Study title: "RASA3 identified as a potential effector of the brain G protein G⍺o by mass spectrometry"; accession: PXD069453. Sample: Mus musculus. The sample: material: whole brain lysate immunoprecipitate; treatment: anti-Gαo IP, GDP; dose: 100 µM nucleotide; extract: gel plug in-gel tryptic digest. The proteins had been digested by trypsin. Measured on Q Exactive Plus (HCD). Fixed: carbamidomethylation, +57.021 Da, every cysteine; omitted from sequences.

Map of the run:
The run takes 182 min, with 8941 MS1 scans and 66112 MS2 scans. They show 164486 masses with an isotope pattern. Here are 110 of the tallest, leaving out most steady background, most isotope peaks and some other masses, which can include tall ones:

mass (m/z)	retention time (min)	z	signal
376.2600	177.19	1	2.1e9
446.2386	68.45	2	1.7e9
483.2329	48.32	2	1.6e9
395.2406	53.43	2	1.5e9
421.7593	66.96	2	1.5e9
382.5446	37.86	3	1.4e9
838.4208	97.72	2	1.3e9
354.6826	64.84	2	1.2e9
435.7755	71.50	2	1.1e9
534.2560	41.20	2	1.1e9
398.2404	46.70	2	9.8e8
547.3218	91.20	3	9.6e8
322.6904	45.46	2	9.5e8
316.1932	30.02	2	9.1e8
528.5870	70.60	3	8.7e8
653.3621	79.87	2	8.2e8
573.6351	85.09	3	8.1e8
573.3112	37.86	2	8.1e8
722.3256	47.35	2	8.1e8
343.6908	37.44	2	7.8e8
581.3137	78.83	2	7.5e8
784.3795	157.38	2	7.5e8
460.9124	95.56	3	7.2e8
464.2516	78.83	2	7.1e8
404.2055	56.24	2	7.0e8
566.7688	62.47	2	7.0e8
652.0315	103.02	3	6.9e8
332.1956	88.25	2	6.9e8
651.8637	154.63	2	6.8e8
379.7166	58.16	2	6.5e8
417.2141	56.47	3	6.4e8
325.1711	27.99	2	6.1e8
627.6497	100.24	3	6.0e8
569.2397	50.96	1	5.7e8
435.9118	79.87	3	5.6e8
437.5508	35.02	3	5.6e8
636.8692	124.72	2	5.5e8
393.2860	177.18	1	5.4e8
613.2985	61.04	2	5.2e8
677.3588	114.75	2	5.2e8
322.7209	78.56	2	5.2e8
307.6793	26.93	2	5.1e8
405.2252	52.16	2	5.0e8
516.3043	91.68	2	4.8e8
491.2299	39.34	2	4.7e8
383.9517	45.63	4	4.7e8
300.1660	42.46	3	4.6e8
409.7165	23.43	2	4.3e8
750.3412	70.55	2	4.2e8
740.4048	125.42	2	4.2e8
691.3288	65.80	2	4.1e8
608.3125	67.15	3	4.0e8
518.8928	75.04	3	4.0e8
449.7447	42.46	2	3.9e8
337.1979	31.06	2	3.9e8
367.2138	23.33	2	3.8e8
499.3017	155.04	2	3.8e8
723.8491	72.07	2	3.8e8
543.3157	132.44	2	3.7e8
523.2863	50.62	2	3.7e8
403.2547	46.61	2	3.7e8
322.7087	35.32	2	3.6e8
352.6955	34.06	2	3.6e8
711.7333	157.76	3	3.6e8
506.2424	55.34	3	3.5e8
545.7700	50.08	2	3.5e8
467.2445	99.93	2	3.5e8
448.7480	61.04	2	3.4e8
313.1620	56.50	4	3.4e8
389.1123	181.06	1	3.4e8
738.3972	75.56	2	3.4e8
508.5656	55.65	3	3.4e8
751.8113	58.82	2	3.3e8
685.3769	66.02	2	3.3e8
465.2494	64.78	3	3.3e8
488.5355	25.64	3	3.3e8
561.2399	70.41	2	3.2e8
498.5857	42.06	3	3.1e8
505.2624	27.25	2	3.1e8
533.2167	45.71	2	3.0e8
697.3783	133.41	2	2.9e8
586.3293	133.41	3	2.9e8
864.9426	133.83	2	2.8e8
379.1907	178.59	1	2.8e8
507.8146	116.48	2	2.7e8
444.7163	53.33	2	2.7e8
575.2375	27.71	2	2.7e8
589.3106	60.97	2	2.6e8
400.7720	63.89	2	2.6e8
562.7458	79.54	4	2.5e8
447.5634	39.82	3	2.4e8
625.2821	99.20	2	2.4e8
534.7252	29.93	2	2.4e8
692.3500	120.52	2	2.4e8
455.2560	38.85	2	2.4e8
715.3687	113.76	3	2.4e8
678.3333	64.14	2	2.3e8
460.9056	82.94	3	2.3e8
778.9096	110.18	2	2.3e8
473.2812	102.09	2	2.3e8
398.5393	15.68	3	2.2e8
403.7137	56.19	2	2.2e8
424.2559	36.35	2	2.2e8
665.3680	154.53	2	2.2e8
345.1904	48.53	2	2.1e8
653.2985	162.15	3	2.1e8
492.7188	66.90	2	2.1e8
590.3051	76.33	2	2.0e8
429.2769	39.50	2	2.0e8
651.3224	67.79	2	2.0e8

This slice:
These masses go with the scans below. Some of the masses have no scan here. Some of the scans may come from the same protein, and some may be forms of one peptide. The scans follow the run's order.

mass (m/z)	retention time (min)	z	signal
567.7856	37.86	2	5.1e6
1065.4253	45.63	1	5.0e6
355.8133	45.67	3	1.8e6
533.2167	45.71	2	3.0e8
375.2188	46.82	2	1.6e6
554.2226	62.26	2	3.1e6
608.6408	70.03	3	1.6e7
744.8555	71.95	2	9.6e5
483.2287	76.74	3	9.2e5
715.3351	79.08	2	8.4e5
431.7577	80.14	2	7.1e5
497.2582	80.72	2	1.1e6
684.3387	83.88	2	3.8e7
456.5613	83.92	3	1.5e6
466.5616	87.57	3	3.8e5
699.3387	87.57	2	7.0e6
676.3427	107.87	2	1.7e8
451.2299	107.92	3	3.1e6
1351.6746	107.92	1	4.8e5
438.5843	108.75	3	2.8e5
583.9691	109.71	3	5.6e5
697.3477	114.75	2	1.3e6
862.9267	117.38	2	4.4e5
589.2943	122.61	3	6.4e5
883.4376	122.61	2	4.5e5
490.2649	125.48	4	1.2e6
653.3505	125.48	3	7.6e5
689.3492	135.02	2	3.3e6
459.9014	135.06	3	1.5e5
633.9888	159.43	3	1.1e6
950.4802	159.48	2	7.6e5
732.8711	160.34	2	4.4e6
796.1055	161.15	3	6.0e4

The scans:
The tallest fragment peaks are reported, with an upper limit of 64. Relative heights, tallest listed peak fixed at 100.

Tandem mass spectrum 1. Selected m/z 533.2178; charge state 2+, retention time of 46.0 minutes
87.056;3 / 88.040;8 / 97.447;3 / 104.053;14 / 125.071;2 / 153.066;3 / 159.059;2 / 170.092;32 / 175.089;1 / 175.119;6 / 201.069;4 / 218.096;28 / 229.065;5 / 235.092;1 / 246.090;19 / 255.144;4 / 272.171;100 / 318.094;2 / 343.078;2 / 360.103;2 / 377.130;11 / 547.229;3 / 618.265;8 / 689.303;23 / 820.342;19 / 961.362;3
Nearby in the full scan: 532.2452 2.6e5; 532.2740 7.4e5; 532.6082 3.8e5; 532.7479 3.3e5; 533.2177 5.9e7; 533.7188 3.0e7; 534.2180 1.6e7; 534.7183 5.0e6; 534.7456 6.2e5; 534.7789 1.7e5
Assignment: NMMAACDPR, probability 0.99
What each peak is:
ion	m/z
y1+	175.12
y2+	272.17
y4+	547.23
y5+	618.27
y6+	689.30
y7+	820.34
b2+	246.09
b3+	377.13
y2-NH3+	255.14
b2-NH3+	229.07
b3-NH3+	360.10
a1+	87.06
a2+	218.10
imm. D	88.04
imm. M	104.05

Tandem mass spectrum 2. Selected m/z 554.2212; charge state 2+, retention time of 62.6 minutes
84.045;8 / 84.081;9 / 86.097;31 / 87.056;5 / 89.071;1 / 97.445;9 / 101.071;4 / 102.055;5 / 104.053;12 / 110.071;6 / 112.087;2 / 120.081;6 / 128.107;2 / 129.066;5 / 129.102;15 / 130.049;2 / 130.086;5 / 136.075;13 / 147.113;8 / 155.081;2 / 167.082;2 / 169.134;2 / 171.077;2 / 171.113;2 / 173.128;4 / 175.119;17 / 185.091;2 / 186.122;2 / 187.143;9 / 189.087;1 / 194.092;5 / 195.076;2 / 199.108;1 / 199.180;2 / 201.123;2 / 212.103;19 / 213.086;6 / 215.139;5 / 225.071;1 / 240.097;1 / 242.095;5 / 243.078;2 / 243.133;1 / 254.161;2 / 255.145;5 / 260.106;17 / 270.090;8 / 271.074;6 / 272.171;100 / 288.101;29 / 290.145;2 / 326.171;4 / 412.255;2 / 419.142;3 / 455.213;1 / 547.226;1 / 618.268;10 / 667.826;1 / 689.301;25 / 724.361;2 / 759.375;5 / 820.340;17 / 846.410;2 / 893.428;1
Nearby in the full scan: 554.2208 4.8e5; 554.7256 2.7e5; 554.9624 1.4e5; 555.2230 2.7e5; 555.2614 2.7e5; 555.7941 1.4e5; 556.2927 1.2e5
Relative to scan 1, this peptide measures about 42.01 Da heavier. Recurring here: that scan's y1+, y2+, y4+, y5+, y6+ and y7+. Shifted by that mass: scan 1's b2+ to 288.10, b3+ to 419.14.
Assignment: (ac)-NMMAACDPR, probability 0.65; none of these, probability 0.35
What each peak is:
ion	m/z
y1+	175.12
y2+	272.17
y4+	547.23
y5+	618.27
y6+	689.30
y7+	820.34
b2+	288.10
b3+	419.14
y2-H2O+	254.16
y2-NH3+	255.15
b2-H2O+	270.09
b2-NH3+	271.07
a1+	129.07
a2+	260.11
int(DP-CO)	185.09
int(DP)	213.09
imm. N	87.06
imm. M	104.05
imm. R-NH3	112.09

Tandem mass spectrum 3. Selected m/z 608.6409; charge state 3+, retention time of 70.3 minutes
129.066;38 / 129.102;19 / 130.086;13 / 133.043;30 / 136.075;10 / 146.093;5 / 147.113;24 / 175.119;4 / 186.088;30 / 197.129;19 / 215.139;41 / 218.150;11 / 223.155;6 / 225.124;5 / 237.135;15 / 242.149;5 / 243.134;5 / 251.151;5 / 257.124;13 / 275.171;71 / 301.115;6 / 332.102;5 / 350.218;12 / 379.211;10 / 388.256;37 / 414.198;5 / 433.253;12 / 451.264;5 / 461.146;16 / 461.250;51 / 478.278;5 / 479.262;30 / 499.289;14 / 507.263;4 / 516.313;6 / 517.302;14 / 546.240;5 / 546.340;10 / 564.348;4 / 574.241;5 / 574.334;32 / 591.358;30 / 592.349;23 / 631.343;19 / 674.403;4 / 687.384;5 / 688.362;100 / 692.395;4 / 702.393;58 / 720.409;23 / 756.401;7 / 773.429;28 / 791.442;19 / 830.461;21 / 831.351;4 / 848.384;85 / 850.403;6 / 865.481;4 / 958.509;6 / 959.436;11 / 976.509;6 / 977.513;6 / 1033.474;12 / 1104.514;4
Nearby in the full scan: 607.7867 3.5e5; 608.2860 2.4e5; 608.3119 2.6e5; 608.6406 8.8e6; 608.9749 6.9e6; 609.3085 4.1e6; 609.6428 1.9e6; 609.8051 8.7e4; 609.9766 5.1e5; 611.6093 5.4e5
Assignment: EIVHIQAGQCGN(deam)QIGAK, probability 0.65; EIVHIQAGQCGNQ(deam)IGAK, probability 0.15; EIVHLQAGQCGNQ(deam)IGAK, probability 0.15
What each peak is under the best match:
ion	m/z
y1+	147.11
y2+	218.15
y3+	275.17
y4+	388.26
y5+	516.31
y6+	631.34
y7+	688.36
y8+	848.38
y10+	1033.47
y11+	1104.51
b2+	243.13
b4+	479.26
b5+	592.35
b6+	720.41
b7+	791.44
y1-H2O+	129.10
y1-NH3+	130.09
y5-NH3+	499.29
y9-NH3+	959.44
b2-H2O+	225.12
b4-H2O+	461.25
b5-H2O+	574.33
b6-H2O+	702.39
b7-H2O+	773.43
b8-H2O+	830.46
b9-H2O+	958.51
a2+	215.14
a4+	451.26
a5+	564.35
int(AG)	129.07
int(GQ)	186.09
int(HI-CO)	223.16
int(VH)	237.14
int(IQ)	242.15
int(HI)	251.15
int(QAG)	257.12
int(GN(deam)Q)	301.12
int(IVH)	350.22
int(HIQ)	379.21
int(GN(deam)QI)	414.20
int(QCGN(deam))	461.15
int(VHIQ)	478.28
imm. C(cam)	133.04

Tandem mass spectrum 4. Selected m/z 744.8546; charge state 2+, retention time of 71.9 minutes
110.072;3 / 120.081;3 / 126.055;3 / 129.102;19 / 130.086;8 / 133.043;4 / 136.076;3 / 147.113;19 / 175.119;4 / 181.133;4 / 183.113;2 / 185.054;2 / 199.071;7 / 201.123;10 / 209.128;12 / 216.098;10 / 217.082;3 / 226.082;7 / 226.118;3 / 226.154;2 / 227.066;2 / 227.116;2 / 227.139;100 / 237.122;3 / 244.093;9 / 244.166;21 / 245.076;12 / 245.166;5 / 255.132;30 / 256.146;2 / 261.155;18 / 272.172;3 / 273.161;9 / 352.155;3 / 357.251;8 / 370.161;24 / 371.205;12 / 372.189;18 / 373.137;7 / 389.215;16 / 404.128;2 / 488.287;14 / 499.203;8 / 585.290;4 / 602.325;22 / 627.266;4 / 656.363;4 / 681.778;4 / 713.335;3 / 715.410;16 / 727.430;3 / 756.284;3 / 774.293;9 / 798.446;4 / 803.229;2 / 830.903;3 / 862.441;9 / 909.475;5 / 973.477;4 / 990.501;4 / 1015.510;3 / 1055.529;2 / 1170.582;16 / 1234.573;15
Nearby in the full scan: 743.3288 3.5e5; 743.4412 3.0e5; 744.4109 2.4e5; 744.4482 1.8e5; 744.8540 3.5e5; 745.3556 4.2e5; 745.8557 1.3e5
Assignment: (+26)-EVDEQM(ox)LNVQNK, probability 0.90
What each peak is:
ion	m/z
y1+	147.11
y2+	261.16
y3+	389.22
y4+	488.29
y5+	602.33
y6+	715.41
y7+	862.44
y8+	990.50
y10+	1234.57
b2+	255.13
b3+	370.16
b4+	499.20
b5+	627.27
b6+	774.29
y1-H2O+	129.10
y1-NH3+	130.09
y3-H2O+	371.21
y3-NH3+	372.19
y7-CH4SO+	798.45
y8-NH3+	973.48
y10-CH4SO+	1170.58
b2-H2O+	237.12
b6-H2O+	756.28
a2+	227.14
int(DE-CO)	217.08
int(DE-H2O)	227.07
int(DE)	245.08
int(DEQ)	373.14

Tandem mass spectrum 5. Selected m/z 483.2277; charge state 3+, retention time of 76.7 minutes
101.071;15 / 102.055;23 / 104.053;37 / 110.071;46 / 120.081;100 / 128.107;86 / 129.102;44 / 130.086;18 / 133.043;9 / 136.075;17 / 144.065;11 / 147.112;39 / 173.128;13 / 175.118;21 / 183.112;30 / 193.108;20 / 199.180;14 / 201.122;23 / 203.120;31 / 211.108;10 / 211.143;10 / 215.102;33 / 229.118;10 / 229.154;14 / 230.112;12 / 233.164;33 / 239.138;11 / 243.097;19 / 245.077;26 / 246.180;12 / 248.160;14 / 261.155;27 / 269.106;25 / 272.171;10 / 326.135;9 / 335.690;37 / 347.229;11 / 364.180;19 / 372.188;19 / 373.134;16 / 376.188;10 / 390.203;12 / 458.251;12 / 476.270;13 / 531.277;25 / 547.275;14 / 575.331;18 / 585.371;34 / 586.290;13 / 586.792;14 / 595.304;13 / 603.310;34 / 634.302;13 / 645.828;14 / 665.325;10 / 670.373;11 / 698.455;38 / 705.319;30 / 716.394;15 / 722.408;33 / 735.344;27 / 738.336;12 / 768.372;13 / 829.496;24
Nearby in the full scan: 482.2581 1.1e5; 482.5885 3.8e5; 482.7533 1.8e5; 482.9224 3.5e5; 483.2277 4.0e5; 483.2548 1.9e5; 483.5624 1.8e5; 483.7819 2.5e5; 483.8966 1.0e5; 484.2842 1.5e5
Assignment: EVDEQMLNVQ(deam)NK, probability 0.80; EVDEQMLNVQN(deam)K, probability 0.10; EVDEQMLN(deam)VQNK, probability 0.05
What each peak is under the best match:
ion	m/z
y1+	147.11
y2+	261.16
y5+	603.31
y6+	716.39
b2+	229.12
y1-H2O+	129.10
y1-NH3+	130.09
y3-H2O+	372.19
b2-H2O+	211.11
b3-H2O+	326.14
a1+	102.06
a2+	201.12
imm. Q	101.07
imm. M	104.05

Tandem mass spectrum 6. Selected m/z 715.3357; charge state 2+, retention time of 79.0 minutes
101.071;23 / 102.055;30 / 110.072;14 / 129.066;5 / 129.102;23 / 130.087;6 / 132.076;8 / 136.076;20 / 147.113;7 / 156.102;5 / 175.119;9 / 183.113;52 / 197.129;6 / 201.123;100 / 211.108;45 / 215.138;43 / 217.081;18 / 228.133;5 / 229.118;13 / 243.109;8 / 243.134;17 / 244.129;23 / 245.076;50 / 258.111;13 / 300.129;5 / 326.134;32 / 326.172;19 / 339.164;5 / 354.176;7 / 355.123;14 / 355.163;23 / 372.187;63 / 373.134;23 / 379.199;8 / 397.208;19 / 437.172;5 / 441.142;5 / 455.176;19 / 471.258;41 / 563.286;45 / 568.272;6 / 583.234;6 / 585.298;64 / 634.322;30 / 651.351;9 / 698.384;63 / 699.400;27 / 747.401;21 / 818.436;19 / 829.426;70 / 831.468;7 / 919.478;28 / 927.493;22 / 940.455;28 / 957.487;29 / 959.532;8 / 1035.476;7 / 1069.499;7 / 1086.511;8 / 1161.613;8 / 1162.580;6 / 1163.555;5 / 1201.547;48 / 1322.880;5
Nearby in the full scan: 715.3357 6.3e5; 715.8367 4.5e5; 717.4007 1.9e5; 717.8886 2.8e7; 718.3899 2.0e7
Assignment: EVDEQMLNVQN(-nh3)K, probability 0.60; EVDEQMLNVQ(-nh3)NK, probability 0.15; none of these, probability 0.25
What each peak is under the best match:
ion	m/z
y1+	147.11
y2+	244.13
y3+	372.19
y4+	471.26
y5+	585.30
y6+	698.38
y7+	829.43
y8+	957.49
y10+	1201.55
b2+	229.12
y1-H2O+	129.10
y1-NH3+	130.09
y3-H2O+	354.18
y3-NH3+	355.16
y5-NH3+	568.27
y8-NH3+	940.46
y9-NH3+	1069.50
b2-H2O+	211.11
b3-H2O+	326.13
b4-H2O+	455.18
b5-H2O+	583.23
a1+	102.06
a2+	201.12
int(DE-CO)	217.08
int(LN)	228.13
int(DE)	245.08
int(DEQ-H2O)	355.12
int(DEQ)	373.13
imm. Q	101.07

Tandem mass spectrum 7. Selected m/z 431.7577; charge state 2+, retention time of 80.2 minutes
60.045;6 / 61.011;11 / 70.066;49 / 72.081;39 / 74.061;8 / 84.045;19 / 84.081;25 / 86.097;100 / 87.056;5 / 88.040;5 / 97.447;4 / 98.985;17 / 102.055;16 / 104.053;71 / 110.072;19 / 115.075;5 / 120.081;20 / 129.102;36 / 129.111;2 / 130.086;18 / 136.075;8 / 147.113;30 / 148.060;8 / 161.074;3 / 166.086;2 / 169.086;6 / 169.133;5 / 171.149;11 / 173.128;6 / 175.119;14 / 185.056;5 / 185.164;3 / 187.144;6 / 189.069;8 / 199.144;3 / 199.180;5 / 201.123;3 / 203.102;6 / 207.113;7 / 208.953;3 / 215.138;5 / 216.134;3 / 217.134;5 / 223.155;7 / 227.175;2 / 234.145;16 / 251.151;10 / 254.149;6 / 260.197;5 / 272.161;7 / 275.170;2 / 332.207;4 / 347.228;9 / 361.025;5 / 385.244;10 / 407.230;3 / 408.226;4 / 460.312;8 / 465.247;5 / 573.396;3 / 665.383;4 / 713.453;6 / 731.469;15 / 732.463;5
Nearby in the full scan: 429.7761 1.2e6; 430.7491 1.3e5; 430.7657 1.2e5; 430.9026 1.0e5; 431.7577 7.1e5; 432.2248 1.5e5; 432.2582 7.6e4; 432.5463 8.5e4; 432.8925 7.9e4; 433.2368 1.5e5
Assignment: MGTLLISK, probability 0.99
What each peak is:
ion	m/z
y1+	147.11
y2+	234.15
y3+	347.23
y4+	460.31
y5+	573.40
y7+	731.47
b2+	189.07
y1-H2O+	129.10
y1-NH3+	130.09
y2-H2O+	216.13
y7-H2O+	713.45
a2+	161.07
int(GTL-H2O)	254.15
int(GTL)	272.16
int(GTLL)	385.24
imm. S	60.05
imm. T	74.06
imm. K-NH3	84.08
imm. L/I	86.10
imm. M	104.05

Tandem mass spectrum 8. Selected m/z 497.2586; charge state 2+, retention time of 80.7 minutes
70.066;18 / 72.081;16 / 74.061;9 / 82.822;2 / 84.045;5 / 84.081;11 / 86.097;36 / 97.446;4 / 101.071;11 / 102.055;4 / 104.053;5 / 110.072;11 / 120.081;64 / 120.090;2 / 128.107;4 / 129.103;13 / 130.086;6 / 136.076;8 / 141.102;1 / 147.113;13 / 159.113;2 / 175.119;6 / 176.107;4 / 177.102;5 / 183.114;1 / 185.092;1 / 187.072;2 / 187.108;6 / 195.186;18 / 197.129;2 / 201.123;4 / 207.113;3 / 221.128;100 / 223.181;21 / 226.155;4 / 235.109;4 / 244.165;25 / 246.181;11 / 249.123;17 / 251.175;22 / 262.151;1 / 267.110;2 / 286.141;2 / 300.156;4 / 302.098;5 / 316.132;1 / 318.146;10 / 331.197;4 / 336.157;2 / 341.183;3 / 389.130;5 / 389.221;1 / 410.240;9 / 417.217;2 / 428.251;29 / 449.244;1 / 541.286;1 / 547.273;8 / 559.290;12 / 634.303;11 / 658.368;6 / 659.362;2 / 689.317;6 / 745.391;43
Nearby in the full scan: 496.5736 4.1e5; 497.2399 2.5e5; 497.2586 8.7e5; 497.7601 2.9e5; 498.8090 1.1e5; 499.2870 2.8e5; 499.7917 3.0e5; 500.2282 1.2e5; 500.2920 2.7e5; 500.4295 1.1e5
Assignment: TFSVMPSPK, probability 0.99
What each peak is:
ion	m/z
y1+	147.11
y2+	244.17
y3+	331.20
y4+	428.25
y5+	559.29
y7+	745.39
b2+	249.12
b3+	336.16
y1-H2O+	129.10
y1-NH3+	130.09
y2-H2O+	226.16
y4-H2O+	410.24
b3-H2O+	318.15
b4-H2O+	417.22
a1+	74.06
a2+	221.13
int(SV-CO)	159.11
int(PS)	185.09
int(SV)	187.11
int(FS-CO)	207.11
int(FS)	235.11
int(MPS)	316.13
imm. P	70.07
imm. V	72.08
imm. K-NH3	84.08
imm. M	104.05
imm. F	120.08

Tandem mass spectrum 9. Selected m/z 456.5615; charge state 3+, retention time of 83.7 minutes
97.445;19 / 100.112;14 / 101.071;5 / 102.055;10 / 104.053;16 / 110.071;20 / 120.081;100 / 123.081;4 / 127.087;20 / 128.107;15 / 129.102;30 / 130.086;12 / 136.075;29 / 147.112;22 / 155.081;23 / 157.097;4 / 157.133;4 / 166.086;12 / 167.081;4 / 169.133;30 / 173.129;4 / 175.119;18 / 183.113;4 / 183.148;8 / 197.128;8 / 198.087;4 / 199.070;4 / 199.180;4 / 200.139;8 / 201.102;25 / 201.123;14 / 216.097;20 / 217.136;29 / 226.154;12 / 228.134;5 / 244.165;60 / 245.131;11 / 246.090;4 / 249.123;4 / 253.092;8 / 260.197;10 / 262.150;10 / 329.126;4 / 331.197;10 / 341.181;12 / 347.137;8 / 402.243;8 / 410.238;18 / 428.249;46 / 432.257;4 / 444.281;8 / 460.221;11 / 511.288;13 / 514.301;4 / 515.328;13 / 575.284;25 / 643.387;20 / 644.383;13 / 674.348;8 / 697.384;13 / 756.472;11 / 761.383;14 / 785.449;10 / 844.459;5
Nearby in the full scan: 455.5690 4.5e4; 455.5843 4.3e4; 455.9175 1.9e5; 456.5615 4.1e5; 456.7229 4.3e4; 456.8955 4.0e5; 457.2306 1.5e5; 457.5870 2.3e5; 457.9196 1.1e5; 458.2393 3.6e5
Against scan 8, the neutral mass is about 374.16 Da heavier. Shared peaks include that scan's y1+, y2+, y3+ and y4+.
Assignment: IMNTFSVM(ox)PSPK, probability 0.99
What each peak is:
ion	m/z
y1+	147.11
y2+	244.17
y3+	331.20
y4+	428.25
y5+	575.28
y6+	674.35
y7+	761.38
b2+	245.13
b4+	460.22
y1-H2O+	129.10
y1-NH3+	130.09
y2-H2O+	226.15
y3-H2O++	157.10
y4-H2O+	410.24
y5-CH4SO+	511.29
y7-CH4SO+	697.38
y8-CH4SO+	844.46
a2+	217.14
int(NT-H2O)	198.09
int(NT)	216.10
int(MN)	246.09
int(TF)	249.12
int(MNT-H2O)	329.13
int(MNT)	347.14
imm. M	104.05
imm. F	120.08

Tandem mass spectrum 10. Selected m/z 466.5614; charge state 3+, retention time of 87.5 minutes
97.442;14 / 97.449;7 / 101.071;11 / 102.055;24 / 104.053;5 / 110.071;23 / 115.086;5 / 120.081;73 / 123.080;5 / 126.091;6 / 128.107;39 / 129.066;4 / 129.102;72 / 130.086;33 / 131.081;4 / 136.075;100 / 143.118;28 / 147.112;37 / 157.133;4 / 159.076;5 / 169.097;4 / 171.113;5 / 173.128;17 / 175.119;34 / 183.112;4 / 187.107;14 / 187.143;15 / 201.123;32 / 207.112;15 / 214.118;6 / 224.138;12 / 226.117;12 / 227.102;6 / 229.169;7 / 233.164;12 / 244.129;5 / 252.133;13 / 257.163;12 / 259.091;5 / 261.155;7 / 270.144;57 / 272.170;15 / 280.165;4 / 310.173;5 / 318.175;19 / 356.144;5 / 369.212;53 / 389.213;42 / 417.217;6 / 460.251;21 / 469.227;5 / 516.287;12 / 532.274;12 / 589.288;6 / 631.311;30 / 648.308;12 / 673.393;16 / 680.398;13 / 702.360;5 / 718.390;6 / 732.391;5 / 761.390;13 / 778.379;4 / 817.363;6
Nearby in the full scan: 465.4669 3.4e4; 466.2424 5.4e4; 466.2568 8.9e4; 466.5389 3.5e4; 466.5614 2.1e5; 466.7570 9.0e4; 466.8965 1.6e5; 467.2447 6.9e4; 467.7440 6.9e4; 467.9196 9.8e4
Assignment: (ac)-INVYYNEAAGNK, probability 0.90
What each peak is:
ion	m/z
y1+	147.11
y2+	261.16
y2++	131.08
y3+	318.18
y4+	389.21
y5+	460.25
y6+	589.29
b2+	270.14
b3+	369.21
b4+	532.27
y1-H2O+	129.10
y1-NH3+	130.09
y2-NH3+	244.13
b2-H2O+	252.13
a1+	128.11
int(AG-CO)	101.07
int(AG)	129.07
int(NV)	214.12
imm. E	102.06
imm. Y	136.08

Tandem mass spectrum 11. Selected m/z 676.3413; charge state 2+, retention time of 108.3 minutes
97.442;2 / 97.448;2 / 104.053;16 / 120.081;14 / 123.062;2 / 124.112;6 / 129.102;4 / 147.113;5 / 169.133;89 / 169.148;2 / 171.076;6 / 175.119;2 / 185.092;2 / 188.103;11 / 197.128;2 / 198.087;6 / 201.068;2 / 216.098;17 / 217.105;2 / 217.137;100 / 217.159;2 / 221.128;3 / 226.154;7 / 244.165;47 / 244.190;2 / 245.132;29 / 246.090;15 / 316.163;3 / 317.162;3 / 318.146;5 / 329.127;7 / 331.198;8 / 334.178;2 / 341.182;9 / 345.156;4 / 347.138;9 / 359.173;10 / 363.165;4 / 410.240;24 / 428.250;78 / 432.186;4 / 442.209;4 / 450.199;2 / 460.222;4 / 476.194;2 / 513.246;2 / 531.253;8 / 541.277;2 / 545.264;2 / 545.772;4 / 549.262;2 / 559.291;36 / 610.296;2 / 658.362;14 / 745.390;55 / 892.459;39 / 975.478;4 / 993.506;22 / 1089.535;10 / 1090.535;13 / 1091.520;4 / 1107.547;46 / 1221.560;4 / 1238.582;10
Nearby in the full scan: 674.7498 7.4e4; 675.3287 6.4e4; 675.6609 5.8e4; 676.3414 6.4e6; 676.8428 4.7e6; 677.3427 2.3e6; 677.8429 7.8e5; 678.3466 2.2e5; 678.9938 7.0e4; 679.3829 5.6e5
Against scan 9, the neutral mass is about 15.99 Da lighter. The peaks in common include that scan's b2+, b4+, y1+, y2+, y3+ and y4+. Moved by the same mass: scan 9's y5+ to 559.29, y6+ to 658.36, y7+ to 745.39.
Assignment: IMNTFSVMPSPK, probability 0.99
What each peak is:
ion	m/z
y1+	147.11
y2+	244.17
y3+	331.20
y4+	428.25
y5+	559.29
y6+	658.36
y7+	745.39
y8+	892.46
y9+	993.51
y10+	1107.55
y11+	1238.58
b2+	245.13
b3+	359.17
b4+	460.22
y1-H2O+	129.10
y2-H2O+	226.15
y4-H2O+	410.24
y5-H2O+	541.28
y10-H2O+	1089.54
y11-NH3+	1221.56
b4-H2O+	442.21
a2+	217.14
int(PS)	185.09
int(NT-CO)	188.10
int(NT-H2O)	198.09
int(NT)	216.10
int(MN)	246.09
int(FSV-H2O)	316.16
int(SVM)	318.15
int(MNT-H2O)	329.13
int(FSV)	334.18
int(NTF-H2O)	345.16
int(MNT)	347.14
int(NTF)	363.17
int(NTFS)	450.20
imm. M	104.05
imm. F	120.08

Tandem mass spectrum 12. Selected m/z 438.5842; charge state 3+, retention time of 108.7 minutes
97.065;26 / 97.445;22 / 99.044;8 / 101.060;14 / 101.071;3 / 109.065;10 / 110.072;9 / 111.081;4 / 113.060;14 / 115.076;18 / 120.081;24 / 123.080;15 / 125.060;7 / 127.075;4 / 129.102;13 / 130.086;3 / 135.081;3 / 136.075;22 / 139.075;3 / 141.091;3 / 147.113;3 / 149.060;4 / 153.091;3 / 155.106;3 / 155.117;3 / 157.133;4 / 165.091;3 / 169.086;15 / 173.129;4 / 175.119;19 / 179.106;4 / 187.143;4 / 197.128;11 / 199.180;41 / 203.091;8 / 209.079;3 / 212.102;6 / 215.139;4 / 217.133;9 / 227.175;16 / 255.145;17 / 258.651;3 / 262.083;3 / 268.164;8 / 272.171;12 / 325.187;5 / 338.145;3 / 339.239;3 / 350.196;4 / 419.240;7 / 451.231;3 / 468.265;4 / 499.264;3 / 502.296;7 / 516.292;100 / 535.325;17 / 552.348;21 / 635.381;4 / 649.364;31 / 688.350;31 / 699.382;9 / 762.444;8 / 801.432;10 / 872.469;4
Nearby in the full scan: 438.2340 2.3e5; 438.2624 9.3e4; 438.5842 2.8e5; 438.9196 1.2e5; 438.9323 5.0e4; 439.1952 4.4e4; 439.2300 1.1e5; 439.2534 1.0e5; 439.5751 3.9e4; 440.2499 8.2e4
Assignment: (+26)-KLAVNM(ox)VPFPR, probability 0.70; none of these, probability 0.30
What each peak is:
ion	m/z
y1+	175.12
y2+	272.17
y3+	419.24
y4+	516.29
y4++	258.65
b1+	155.12
b3+	339.24
b5+	552.35
b6+	699.38
b6++	350.20
y2-NH3+	255.15
y4-NH3+	499.26
b5-NH3+	535.33
b5-NH3++	268.16
imm. F	120.08

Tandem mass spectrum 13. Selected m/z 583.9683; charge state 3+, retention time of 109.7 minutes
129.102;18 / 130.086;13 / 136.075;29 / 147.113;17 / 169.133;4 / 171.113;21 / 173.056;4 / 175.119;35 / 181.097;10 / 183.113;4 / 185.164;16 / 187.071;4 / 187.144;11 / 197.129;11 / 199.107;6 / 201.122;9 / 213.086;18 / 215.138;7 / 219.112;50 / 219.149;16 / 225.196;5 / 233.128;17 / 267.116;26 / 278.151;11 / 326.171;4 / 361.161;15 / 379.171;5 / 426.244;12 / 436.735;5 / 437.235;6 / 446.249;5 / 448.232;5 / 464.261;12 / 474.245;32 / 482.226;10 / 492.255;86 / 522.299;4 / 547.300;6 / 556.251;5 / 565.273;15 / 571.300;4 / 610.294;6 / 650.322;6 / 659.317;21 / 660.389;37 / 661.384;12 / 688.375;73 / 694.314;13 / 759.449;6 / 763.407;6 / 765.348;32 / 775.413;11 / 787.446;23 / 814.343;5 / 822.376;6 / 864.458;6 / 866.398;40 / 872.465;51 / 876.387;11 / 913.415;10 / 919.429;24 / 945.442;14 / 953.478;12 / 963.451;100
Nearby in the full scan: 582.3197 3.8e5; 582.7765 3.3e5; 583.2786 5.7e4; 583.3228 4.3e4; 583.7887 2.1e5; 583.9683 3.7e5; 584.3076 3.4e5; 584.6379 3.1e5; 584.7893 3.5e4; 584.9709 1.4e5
Assignment: (+26)-HGGTIPVVPTAEFQDR, probability 0.85; none of these, probability 0.15
What each peak is:
ion	m/z
y1+	175.12
y4+	565.27
y5+	694.31
y6+	765.35
y7+	866.40
y8+	963.45
y8++	482.23
b4+	379.17
b5+	492.26
b7+	688.38
b8+	787.45
y8-H2O+	945.44
b4-H2O+	361.16
b5-H2O+	474.25
b6-H2O+	571.30
a5+	464.26
a8+	759.45
int(PV-CO)	169.13
int(PT-CO)	171.11
int(PT-H2O)	181.10
int(TI-CO)	187.14
int(PV)	197.13
int(PT)	199.11
int(TI)	215.14

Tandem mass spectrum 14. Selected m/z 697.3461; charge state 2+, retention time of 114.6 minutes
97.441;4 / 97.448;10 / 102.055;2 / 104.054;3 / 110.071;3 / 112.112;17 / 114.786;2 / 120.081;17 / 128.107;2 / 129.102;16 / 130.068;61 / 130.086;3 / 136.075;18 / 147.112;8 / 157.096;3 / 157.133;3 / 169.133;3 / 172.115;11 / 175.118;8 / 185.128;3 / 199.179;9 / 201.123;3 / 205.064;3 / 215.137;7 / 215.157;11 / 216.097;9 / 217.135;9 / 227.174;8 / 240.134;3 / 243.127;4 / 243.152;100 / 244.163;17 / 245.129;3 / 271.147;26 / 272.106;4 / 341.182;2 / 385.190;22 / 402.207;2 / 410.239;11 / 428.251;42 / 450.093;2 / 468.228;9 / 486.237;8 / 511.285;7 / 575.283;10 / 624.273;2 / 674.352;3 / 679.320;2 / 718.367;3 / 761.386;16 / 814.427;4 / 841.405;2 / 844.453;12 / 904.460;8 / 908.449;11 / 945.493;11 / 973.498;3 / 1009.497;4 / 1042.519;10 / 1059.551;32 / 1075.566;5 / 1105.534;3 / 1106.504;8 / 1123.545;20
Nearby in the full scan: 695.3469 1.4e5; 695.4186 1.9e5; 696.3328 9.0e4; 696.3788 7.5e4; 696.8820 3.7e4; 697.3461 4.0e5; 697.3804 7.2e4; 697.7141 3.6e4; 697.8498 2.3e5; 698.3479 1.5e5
Relative to scan 9, the neutral mass is about 26.01 Da heavier. Shared peaks include that scan's y1+, y2+, y4+, y5+, y6+ and y7+. Shifted by that mass: that scan's b2+ to 271.15, b4+ to 486.24.
Assignment: (+26)-IMNTFSVM(ox)PSPK, probability 0.85; none of these, probability 0.15
What each peak is:
ion	m/z
y1+	147.11
y2+	244.16
y4+	428.25
y5+	575.28
y6+	674.35
y7+	761.39
y8+	908.45
y9+	1009.50
y10+	1123.55
b2+	271.15
b3+	385.19
b4+	486.24
y1-H2O+	129.10
y1-NH3+	130.09
y4-H2O+	410.24
y5-CH4SO+	511.29
y8-CH4SO+	844.45
y10-CH4SO+	1059.55
y10-H2O+	1105.53
y10-NH3+	1106.50
b4-H2O+	468.23
a1+	112.11
a2+	243.15
int(NT)	216.10
imm. M	104.05
imm. F	120.08

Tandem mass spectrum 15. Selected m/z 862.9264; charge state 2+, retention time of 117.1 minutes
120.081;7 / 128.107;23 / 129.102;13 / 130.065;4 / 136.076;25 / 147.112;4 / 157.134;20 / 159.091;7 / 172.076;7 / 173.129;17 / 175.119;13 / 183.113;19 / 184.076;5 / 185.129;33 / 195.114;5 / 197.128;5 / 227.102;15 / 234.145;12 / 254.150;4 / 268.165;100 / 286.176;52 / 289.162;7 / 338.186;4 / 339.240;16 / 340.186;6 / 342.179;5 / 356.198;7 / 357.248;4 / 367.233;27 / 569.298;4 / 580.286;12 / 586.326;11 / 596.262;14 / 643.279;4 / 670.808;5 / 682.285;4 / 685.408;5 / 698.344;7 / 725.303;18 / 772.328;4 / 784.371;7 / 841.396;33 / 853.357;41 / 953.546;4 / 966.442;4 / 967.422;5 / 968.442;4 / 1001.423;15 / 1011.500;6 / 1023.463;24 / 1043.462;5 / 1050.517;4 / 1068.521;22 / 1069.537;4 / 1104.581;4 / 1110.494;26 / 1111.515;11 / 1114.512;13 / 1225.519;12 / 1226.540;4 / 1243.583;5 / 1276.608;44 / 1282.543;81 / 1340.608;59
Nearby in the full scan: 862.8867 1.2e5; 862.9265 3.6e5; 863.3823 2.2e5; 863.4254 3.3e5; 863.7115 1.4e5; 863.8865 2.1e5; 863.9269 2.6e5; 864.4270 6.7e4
Assignment: ALTVPELTQQ(deam)M(ox)FDSK, probability 0.90; ALTVPELTQ(deam)QM(ox)FDSK, probability 0.10
What each peak is under the best match:
ion	m/z
y1+	147.11
y2+	234.15
y5+	643.28
y6+	772.33
y8+	1001.42
y9+	1114.51
y11+	1340.61
y11++	670.81
b2+	185.13
b3+	286.18
b9+	953.55
y1-H2O+	129.10
y9-CH4SO+	1050.52
y10-H2O+	1225.52
y10-NH3+	1226.54
y11-CH4SO+	1276.61
b3-H2O+	268.17
b4-H2O+	367.23
a2+	157.13
int(PEL)	340.19
int(PELTQ)	569.30
imm. F	120.08

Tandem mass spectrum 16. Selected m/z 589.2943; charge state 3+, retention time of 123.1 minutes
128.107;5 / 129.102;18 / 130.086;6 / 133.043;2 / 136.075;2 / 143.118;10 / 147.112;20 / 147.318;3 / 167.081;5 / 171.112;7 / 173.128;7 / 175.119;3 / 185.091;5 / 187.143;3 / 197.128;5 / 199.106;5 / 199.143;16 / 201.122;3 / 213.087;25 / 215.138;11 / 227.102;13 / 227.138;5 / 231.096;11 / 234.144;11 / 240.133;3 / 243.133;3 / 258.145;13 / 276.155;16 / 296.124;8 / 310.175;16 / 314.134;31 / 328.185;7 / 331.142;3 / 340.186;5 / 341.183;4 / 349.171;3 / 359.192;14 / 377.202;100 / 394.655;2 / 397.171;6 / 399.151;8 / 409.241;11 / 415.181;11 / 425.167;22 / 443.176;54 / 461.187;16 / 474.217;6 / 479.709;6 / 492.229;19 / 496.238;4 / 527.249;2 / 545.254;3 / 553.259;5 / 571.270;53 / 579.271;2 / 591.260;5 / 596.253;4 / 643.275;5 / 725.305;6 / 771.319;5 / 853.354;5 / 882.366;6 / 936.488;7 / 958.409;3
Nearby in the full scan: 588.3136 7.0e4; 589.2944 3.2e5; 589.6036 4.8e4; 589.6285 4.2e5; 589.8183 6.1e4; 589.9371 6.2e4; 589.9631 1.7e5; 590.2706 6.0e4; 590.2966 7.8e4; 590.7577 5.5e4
Compared with scan 15, this peptide measures about 41.02 Da heavier. The peaks in common include that scan's y1+, y2+ and y5+.
Assignment: (ac)-ALTVPELTQQM(ox)FDSK, probability 0.85; none of these, probability 0.15
What each peak is:
ion	m/z
y1+	147.11
y2+	234.14
y3+	349.17
y4+	496.24
y5+	643.28
b2+	227.14
b3+	328.19
y1-H2O+	129.10
y1-NH3+	130.09
y5-CH4SO+	579.27
y7-NH3+	882.37
b3-H2O+	310.18
b4-H2O+	409.24
a2+	199.14

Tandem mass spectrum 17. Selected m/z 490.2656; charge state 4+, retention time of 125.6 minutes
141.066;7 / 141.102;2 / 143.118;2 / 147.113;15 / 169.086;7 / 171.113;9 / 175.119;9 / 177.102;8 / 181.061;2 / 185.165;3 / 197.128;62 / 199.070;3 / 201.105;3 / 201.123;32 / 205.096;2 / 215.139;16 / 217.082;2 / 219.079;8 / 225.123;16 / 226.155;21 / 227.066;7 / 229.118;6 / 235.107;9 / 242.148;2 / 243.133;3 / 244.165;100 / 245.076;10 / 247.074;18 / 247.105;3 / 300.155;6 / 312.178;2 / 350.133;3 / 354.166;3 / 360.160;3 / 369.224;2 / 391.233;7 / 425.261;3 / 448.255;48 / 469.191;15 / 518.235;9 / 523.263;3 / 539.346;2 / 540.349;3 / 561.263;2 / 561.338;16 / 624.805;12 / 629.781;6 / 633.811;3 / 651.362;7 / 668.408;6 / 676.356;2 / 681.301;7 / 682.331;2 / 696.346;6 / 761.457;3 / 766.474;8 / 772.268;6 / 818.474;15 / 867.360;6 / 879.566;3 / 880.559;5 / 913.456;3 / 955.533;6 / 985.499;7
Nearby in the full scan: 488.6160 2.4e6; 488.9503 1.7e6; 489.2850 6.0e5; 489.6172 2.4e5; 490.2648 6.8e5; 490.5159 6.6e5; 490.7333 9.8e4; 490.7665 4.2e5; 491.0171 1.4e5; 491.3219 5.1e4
Assignment: ELEDFKLQHGSILGFPK, probability 0.99
What each peak is:
ion	m/z
y1+	147.11
y2+	244.17
y3+	391.23
y4+	448.26
y5+	561.34
y7+	761.46
y8+	818.47
y9+	955.53
b2+	243.13
y2-H2O+	226.16
b2-H2O+	225.12
b3-H2O+	354.17
b4-H2O+	469.19
b8-H2O+	985.50
b11-H2O++	633.81
a2+	215.14
int(LG-CO)	143.12
int(LG)	171.11
int(GF-CO)	177.10
int(SI)	201.12
int(GF)	205.10
int(ED-CO)	217.08
int(ED-H2O)	227.07
int(LQ)	242.15
int(ED)	245.08

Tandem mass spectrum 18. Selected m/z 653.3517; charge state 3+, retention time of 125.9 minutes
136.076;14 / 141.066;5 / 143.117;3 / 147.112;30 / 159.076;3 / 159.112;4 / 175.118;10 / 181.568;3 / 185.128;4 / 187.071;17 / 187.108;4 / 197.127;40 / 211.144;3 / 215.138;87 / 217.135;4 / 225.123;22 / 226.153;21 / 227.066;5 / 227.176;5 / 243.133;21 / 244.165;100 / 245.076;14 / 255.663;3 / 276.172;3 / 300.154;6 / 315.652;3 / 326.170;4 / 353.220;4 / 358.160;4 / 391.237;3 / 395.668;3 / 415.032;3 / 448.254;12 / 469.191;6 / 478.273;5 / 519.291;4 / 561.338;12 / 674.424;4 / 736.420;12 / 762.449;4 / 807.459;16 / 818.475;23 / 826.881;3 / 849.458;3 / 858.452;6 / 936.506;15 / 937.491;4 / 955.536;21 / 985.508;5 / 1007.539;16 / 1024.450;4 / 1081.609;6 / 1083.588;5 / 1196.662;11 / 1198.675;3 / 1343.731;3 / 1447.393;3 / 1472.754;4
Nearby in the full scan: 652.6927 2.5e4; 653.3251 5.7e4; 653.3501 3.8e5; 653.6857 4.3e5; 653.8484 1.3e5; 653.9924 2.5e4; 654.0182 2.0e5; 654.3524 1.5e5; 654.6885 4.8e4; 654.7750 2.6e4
The same neutral mass as scan 17, at another charge and at about the same time. Shared peaks include scan 17's b2+, y1+, y2+, y3+, y4+, y5+, y8+ and y9+.
Assignment: ELEDFKLQHGSILGFPK, probability 0.99
What each peak is:
ion	m/z
y1+	147.11
y2+	244.17
y3+	391.24
y4+	448.25
y5+	561.34
y6+	674.42
y8+	818.48
y9+	955.54
y9++	478.27
y10+	1083.59
y11+	1196.66
y13++	736.42
y15++	858.45
b2+	243.13
y2-H2O+	226.15
y15-H2O++	849.46
b2-H2O+	225.12
b4-H2O+	469.19
b8-H2O+	985.51
a2+	215.14
int(ED-H2O)	227.07
int(IL)	227.18
int(ED)	245.08
int(FK)	276.17
int(LED)	358.16

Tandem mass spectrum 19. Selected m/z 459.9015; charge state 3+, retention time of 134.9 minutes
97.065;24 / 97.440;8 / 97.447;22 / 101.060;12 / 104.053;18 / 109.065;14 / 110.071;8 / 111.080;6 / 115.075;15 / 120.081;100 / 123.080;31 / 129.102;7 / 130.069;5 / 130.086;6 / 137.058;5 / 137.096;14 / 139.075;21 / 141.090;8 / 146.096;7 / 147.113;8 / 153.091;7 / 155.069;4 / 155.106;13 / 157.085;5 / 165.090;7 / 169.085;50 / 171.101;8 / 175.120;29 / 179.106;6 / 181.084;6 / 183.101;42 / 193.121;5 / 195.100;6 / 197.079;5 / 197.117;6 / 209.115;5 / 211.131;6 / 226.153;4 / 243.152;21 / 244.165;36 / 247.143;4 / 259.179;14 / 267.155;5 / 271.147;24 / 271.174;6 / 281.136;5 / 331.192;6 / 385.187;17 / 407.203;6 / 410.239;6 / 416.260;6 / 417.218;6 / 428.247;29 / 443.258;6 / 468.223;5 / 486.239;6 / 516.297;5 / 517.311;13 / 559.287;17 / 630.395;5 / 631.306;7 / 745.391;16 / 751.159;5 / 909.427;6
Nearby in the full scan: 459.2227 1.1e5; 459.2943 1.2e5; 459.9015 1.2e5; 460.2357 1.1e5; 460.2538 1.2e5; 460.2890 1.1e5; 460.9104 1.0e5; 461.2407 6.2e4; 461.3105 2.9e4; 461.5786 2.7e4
Against scan 14, the neutral mass is about 15.99 Da lighter. Recurring here: scan 14's b2+, b3+, b4+, y1+, y2+ and y4+. Moved by the same mass: that scan's y5+ to 559.29, y7+ to 745.39.
Assignment: (+26)-IMNTFSVMPSPK, probability 0.85; none of these, probability 0.15
What each peak is:
ion	m/z
y1+	147.11
y2+	244.17
y3+	331.19
y4+	428.25
y5+	559.29
y7+	745.39
b2+	271.15
b3+	385.19
b4+	486.24
y1-H2O+	129.10
y1-NH3+	130.09
y2-H2O+	226.15
y4-H2O+	410.24
b4-H2O+	468.22
a2+	243.15
imm. M	104.05
imm. F	120.08

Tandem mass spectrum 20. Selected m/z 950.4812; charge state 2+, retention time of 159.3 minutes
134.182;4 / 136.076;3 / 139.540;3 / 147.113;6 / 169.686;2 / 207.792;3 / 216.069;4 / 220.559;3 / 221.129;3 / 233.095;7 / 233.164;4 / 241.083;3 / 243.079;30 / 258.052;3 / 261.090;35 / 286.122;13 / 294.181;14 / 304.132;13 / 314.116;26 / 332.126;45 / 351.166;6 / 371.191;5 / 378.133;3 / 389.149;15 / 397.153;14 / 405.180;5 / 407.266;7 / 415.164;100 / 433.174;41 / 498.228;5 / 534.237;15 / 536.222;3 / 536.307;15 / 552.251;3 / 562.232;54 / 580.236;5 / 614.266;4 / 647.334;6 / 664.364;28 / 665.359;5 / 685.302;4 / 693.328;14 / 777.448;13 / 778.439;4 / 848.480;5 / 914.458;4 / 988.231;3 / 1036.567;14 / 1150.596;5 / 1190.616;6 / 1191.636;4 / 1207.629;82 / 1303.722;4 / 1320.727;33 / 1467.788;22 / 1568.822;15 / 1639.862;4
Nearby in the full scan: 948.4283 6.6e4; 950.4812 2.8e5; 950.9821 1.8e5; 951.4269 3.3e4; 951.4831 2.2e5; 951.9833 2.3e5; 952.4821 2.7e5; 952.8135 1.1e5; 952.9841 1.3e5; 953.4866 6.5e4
Assignment: (+26)-M(ox)SATFIGNSTAIQELFK, probability 0.90
What each peak is:
ion	m/z
y1+	147.11
y2+	294.18
y3+	407.27
y4+	536.31
y5+	664.36
y6+	777.45
y7+	848.48
y9+	1036.57
y10+	1150.60
y11+	1207.63
y12+	1320.73
y13+	1467.79
y14+	1568.82
y15+	1639.86
b2+	261.09
b3+	332.13
b4+	433.17
b5+	580.24
b6+	693.33
y5-NH3+	647.33
y11-NH3+	1190.62
b2-H2O+	243.08
b3-H2O+	314.12
b4-H2O+	415.16
b5-H2O+	562.23
a2+	233.10
a3+	304.13
a4+	405.18
a5+	552.25
int(IQE)	371.19

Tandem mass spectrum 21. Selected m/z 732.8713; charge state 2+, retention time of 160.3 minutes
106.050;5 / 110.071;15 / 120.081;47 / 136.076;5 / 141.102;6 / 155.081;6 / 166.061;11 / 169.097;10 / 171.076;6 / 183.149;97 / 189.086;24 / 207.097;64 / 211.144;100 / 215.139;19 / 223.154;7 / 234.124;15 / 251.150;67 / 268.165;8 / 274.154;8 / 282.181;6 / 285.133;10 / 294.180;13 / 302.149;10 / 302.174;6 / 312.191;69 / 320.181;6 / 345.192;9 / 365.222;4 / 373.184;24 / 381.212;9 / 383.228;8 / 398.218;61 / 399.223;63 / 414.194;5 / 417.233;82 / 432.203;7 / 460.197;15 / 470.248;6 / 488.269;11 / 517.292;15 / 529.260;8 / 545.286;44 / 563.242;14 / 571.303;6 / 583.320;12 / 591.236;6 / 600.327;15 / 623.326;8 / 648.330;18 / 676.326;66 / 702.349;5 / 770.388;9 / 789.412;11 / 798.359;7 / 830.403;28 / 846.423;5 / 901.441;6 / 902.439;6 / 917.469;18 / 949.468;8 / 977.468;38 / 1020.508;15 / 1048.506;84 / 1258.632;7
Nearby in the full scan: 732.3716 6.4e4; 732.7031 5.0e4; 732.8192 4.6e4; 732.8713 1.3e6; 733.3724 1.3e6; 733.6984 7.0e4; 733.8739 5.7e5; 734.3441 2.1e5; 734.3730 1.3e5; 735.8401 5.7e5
Assignment: LHFFMPGFAPLTS, probability 0.99
What each peak is:
ion	m/z
y1+	106.05
y2+	207.10
y3+	320.18
y4+	417.23
y5+	488.27
y8+	789.41
b2+	251.15
b3+	398.22
b4+	545.29
b5+	676.33
b7+	830.40
b8+	977.47
b9+	1048.51
b11+	1258.63
y2-H2O+	189.09
y4-H2O+	399.22
y9-H2O+	902.44
a2+	223.15
a4+	517.29
a5+	648.33
a8+	949.47
a9+	1020.51
int(AP-CO)	141.10
int(PG)	155.08
int(AP)	169.10
int(PL-CO)	183.15
int(PL)	211.14
int(LT)	215.14
int(APL)	282.18
int(HF)	285.13
int(PLT-H2O)	294.18
int(PGF)	302.15
int(PLT)	312.19
int(PGFA)	373.18
int(APLT)	383.23
int(HFF)	432.20
int(HFFM)	563.24
int(PGFAPL)	583.32
imm. H	110.07
imm. F	120.08

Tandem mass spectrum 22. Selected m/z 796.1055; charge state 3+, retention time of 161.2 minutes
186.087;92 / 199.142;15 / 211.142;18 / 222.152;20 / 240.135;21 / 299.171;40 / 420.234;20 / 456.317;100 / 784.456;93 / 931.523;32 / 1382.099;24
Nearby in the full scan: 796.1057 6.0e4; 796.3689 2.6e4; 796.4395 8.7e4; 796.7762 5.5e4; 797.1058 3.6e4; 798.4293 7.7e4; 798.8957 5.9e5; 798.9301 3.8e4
Assignment: GQLISSPTFTAPAALFGEAAPLVK, probability 0.60; none of these, probability 0.40
What each peak is:
ion	m/z
y4+	456.32
y8+	784.46
y9+	931.52
b2+	186.09
b3+	299.17
int(PL)	211.14
int(APA)	240.14

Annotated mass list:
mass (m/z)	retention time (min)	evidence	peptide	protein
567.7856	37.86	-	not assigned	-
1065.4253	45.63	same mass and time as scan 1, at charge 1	NMMAACDPR	Tubb2a (or a close relative)
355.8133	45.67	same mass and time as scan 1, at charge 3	NMMAACDPR	Tubb2a (or a close relative)
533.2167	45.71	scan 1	NMMAACDPR	Tubb2a (or a close relative)
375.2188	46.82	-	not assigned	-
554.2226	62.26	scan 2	(ac)-NMMAACDPR (uncertain)	Tubb2a (or a close relative), if the peptide is right
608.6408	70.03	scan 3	EIVHIQAGQCGN(deam)QIGAK (site uncertain)	Tubb2a (or a close relative)
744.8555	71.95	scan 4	(+26)-EVDEQM(ox)LNVQNK	Tubb2a (or a close relative)
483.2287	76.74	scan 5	EVDEQMLNVQ(deam)NK (site uncertain)	Tubb2a (or a close relative)
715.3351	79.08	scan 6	EVDEQMLNVQN(-nh3)K (uncertain)	Tubb2a (or a close relative), if the peptide is right
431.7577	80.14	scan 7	MGTLLISK	Tubb2a (or a close relative)
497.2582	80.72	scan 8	TFSVMPSPK	Tubb2a (or a close relative)
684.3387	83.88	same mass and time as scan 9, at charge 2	IMNTFSVM(ox)PSPK	Tubb2a (or a close relative)
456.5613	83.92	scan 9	IMNTFSVM(ox)PSPK	Tubb2a (or a close relative)
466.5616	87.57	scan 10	(ac)-INVYYNEAAGNK	Tubb2a
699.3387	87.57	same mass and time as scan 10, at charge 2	(ac)-INVYYNEAAGNK	Tubb2a
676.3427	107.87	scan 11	IMNTFSVMPSPK	Tubb2a (or a close relative)
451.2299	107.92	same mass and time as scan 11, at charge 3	IMNTFSVMPSPK	Tubb2a (or a close relative)
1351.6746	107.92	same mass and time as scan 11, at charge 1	IMNTFSVMPSPK	Tubb2a (or a close relative)
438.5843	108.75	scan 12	(+26)-KLAVNM(ox)VPFPR (uncertain)	Tubb2a (or a close relative), if the peptide is right
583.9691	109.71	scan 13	(+26)-HGGTIPVVPTAEFQDR	Glud1
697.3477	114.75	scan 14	(+26)-IMNTFSVM(ox)PSPK	Tubb2a (or a close relative)
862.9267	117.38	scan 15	ALTVPELTQQ(deam)M(ox)FDSK (site uncertain)	Tubb2a (or a close relative)
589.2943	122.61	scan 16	(ac)-ALTVPELTQQM(ox)FDSK	Tubb2a (or a close relative)
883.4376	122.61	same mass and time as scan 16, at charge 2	(ac)-ALTVPELTQQM(ox)FDSK	Tubb2a (or a close relative)
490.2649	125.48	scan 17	ELEDFKLQHGSILGFPK	Glud1
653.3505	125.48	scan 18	ELEDFKLQHGSILGFPK	Glud1
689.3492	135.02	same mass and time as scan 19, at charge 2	(+26)-IMNTFSVMPSPK	Tubb2a (or a close relative)
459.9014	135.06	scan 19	(+26)-IMNTFSVMPSPK	Tubb2a (or a close relative)
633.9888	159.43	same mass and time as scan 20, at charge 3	(+26)-M(ox)SATFIGNSTAIQELFK	Tubb2a (or a close relative)
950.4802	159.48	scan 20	(+26)-M(ox)SATFIGNSTAIQELFK	Tubb2a (or a close relative)
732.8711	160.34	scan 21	LHFFMPGFAPLTS	Tubb2a (or a close relative)
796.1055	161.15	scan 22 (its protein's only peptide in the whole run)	GQLISSPTFTAPAALFGEAAPLVK (uncertain)	Ccdc120, if the peptide is right (rests on one peptide)

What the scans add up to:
- Scans 1, 3, 4, 5, 7, 8, 9, 10, 11, 14, 15, 16, 19, 20 and 21: 10 peptides of Tubulin beta-2A chain (Tubb2a, Q7TMM9). These scans cover residues 3-19, 47-58, 147-154, 163-174, 263-275, 283-306, 325-336 and 363-379 of its 445 residues. 9 of the peptides could also come from a close relative. Scans 2, 6 and 12 may belong here too.
- Scans 13, 17 and 18: 2 peptides of Glutamate dehydrogenase 1, mitochondrial (Glud1, P26443). These scans cover residues 347-363 and 481-496 of its 558 residues.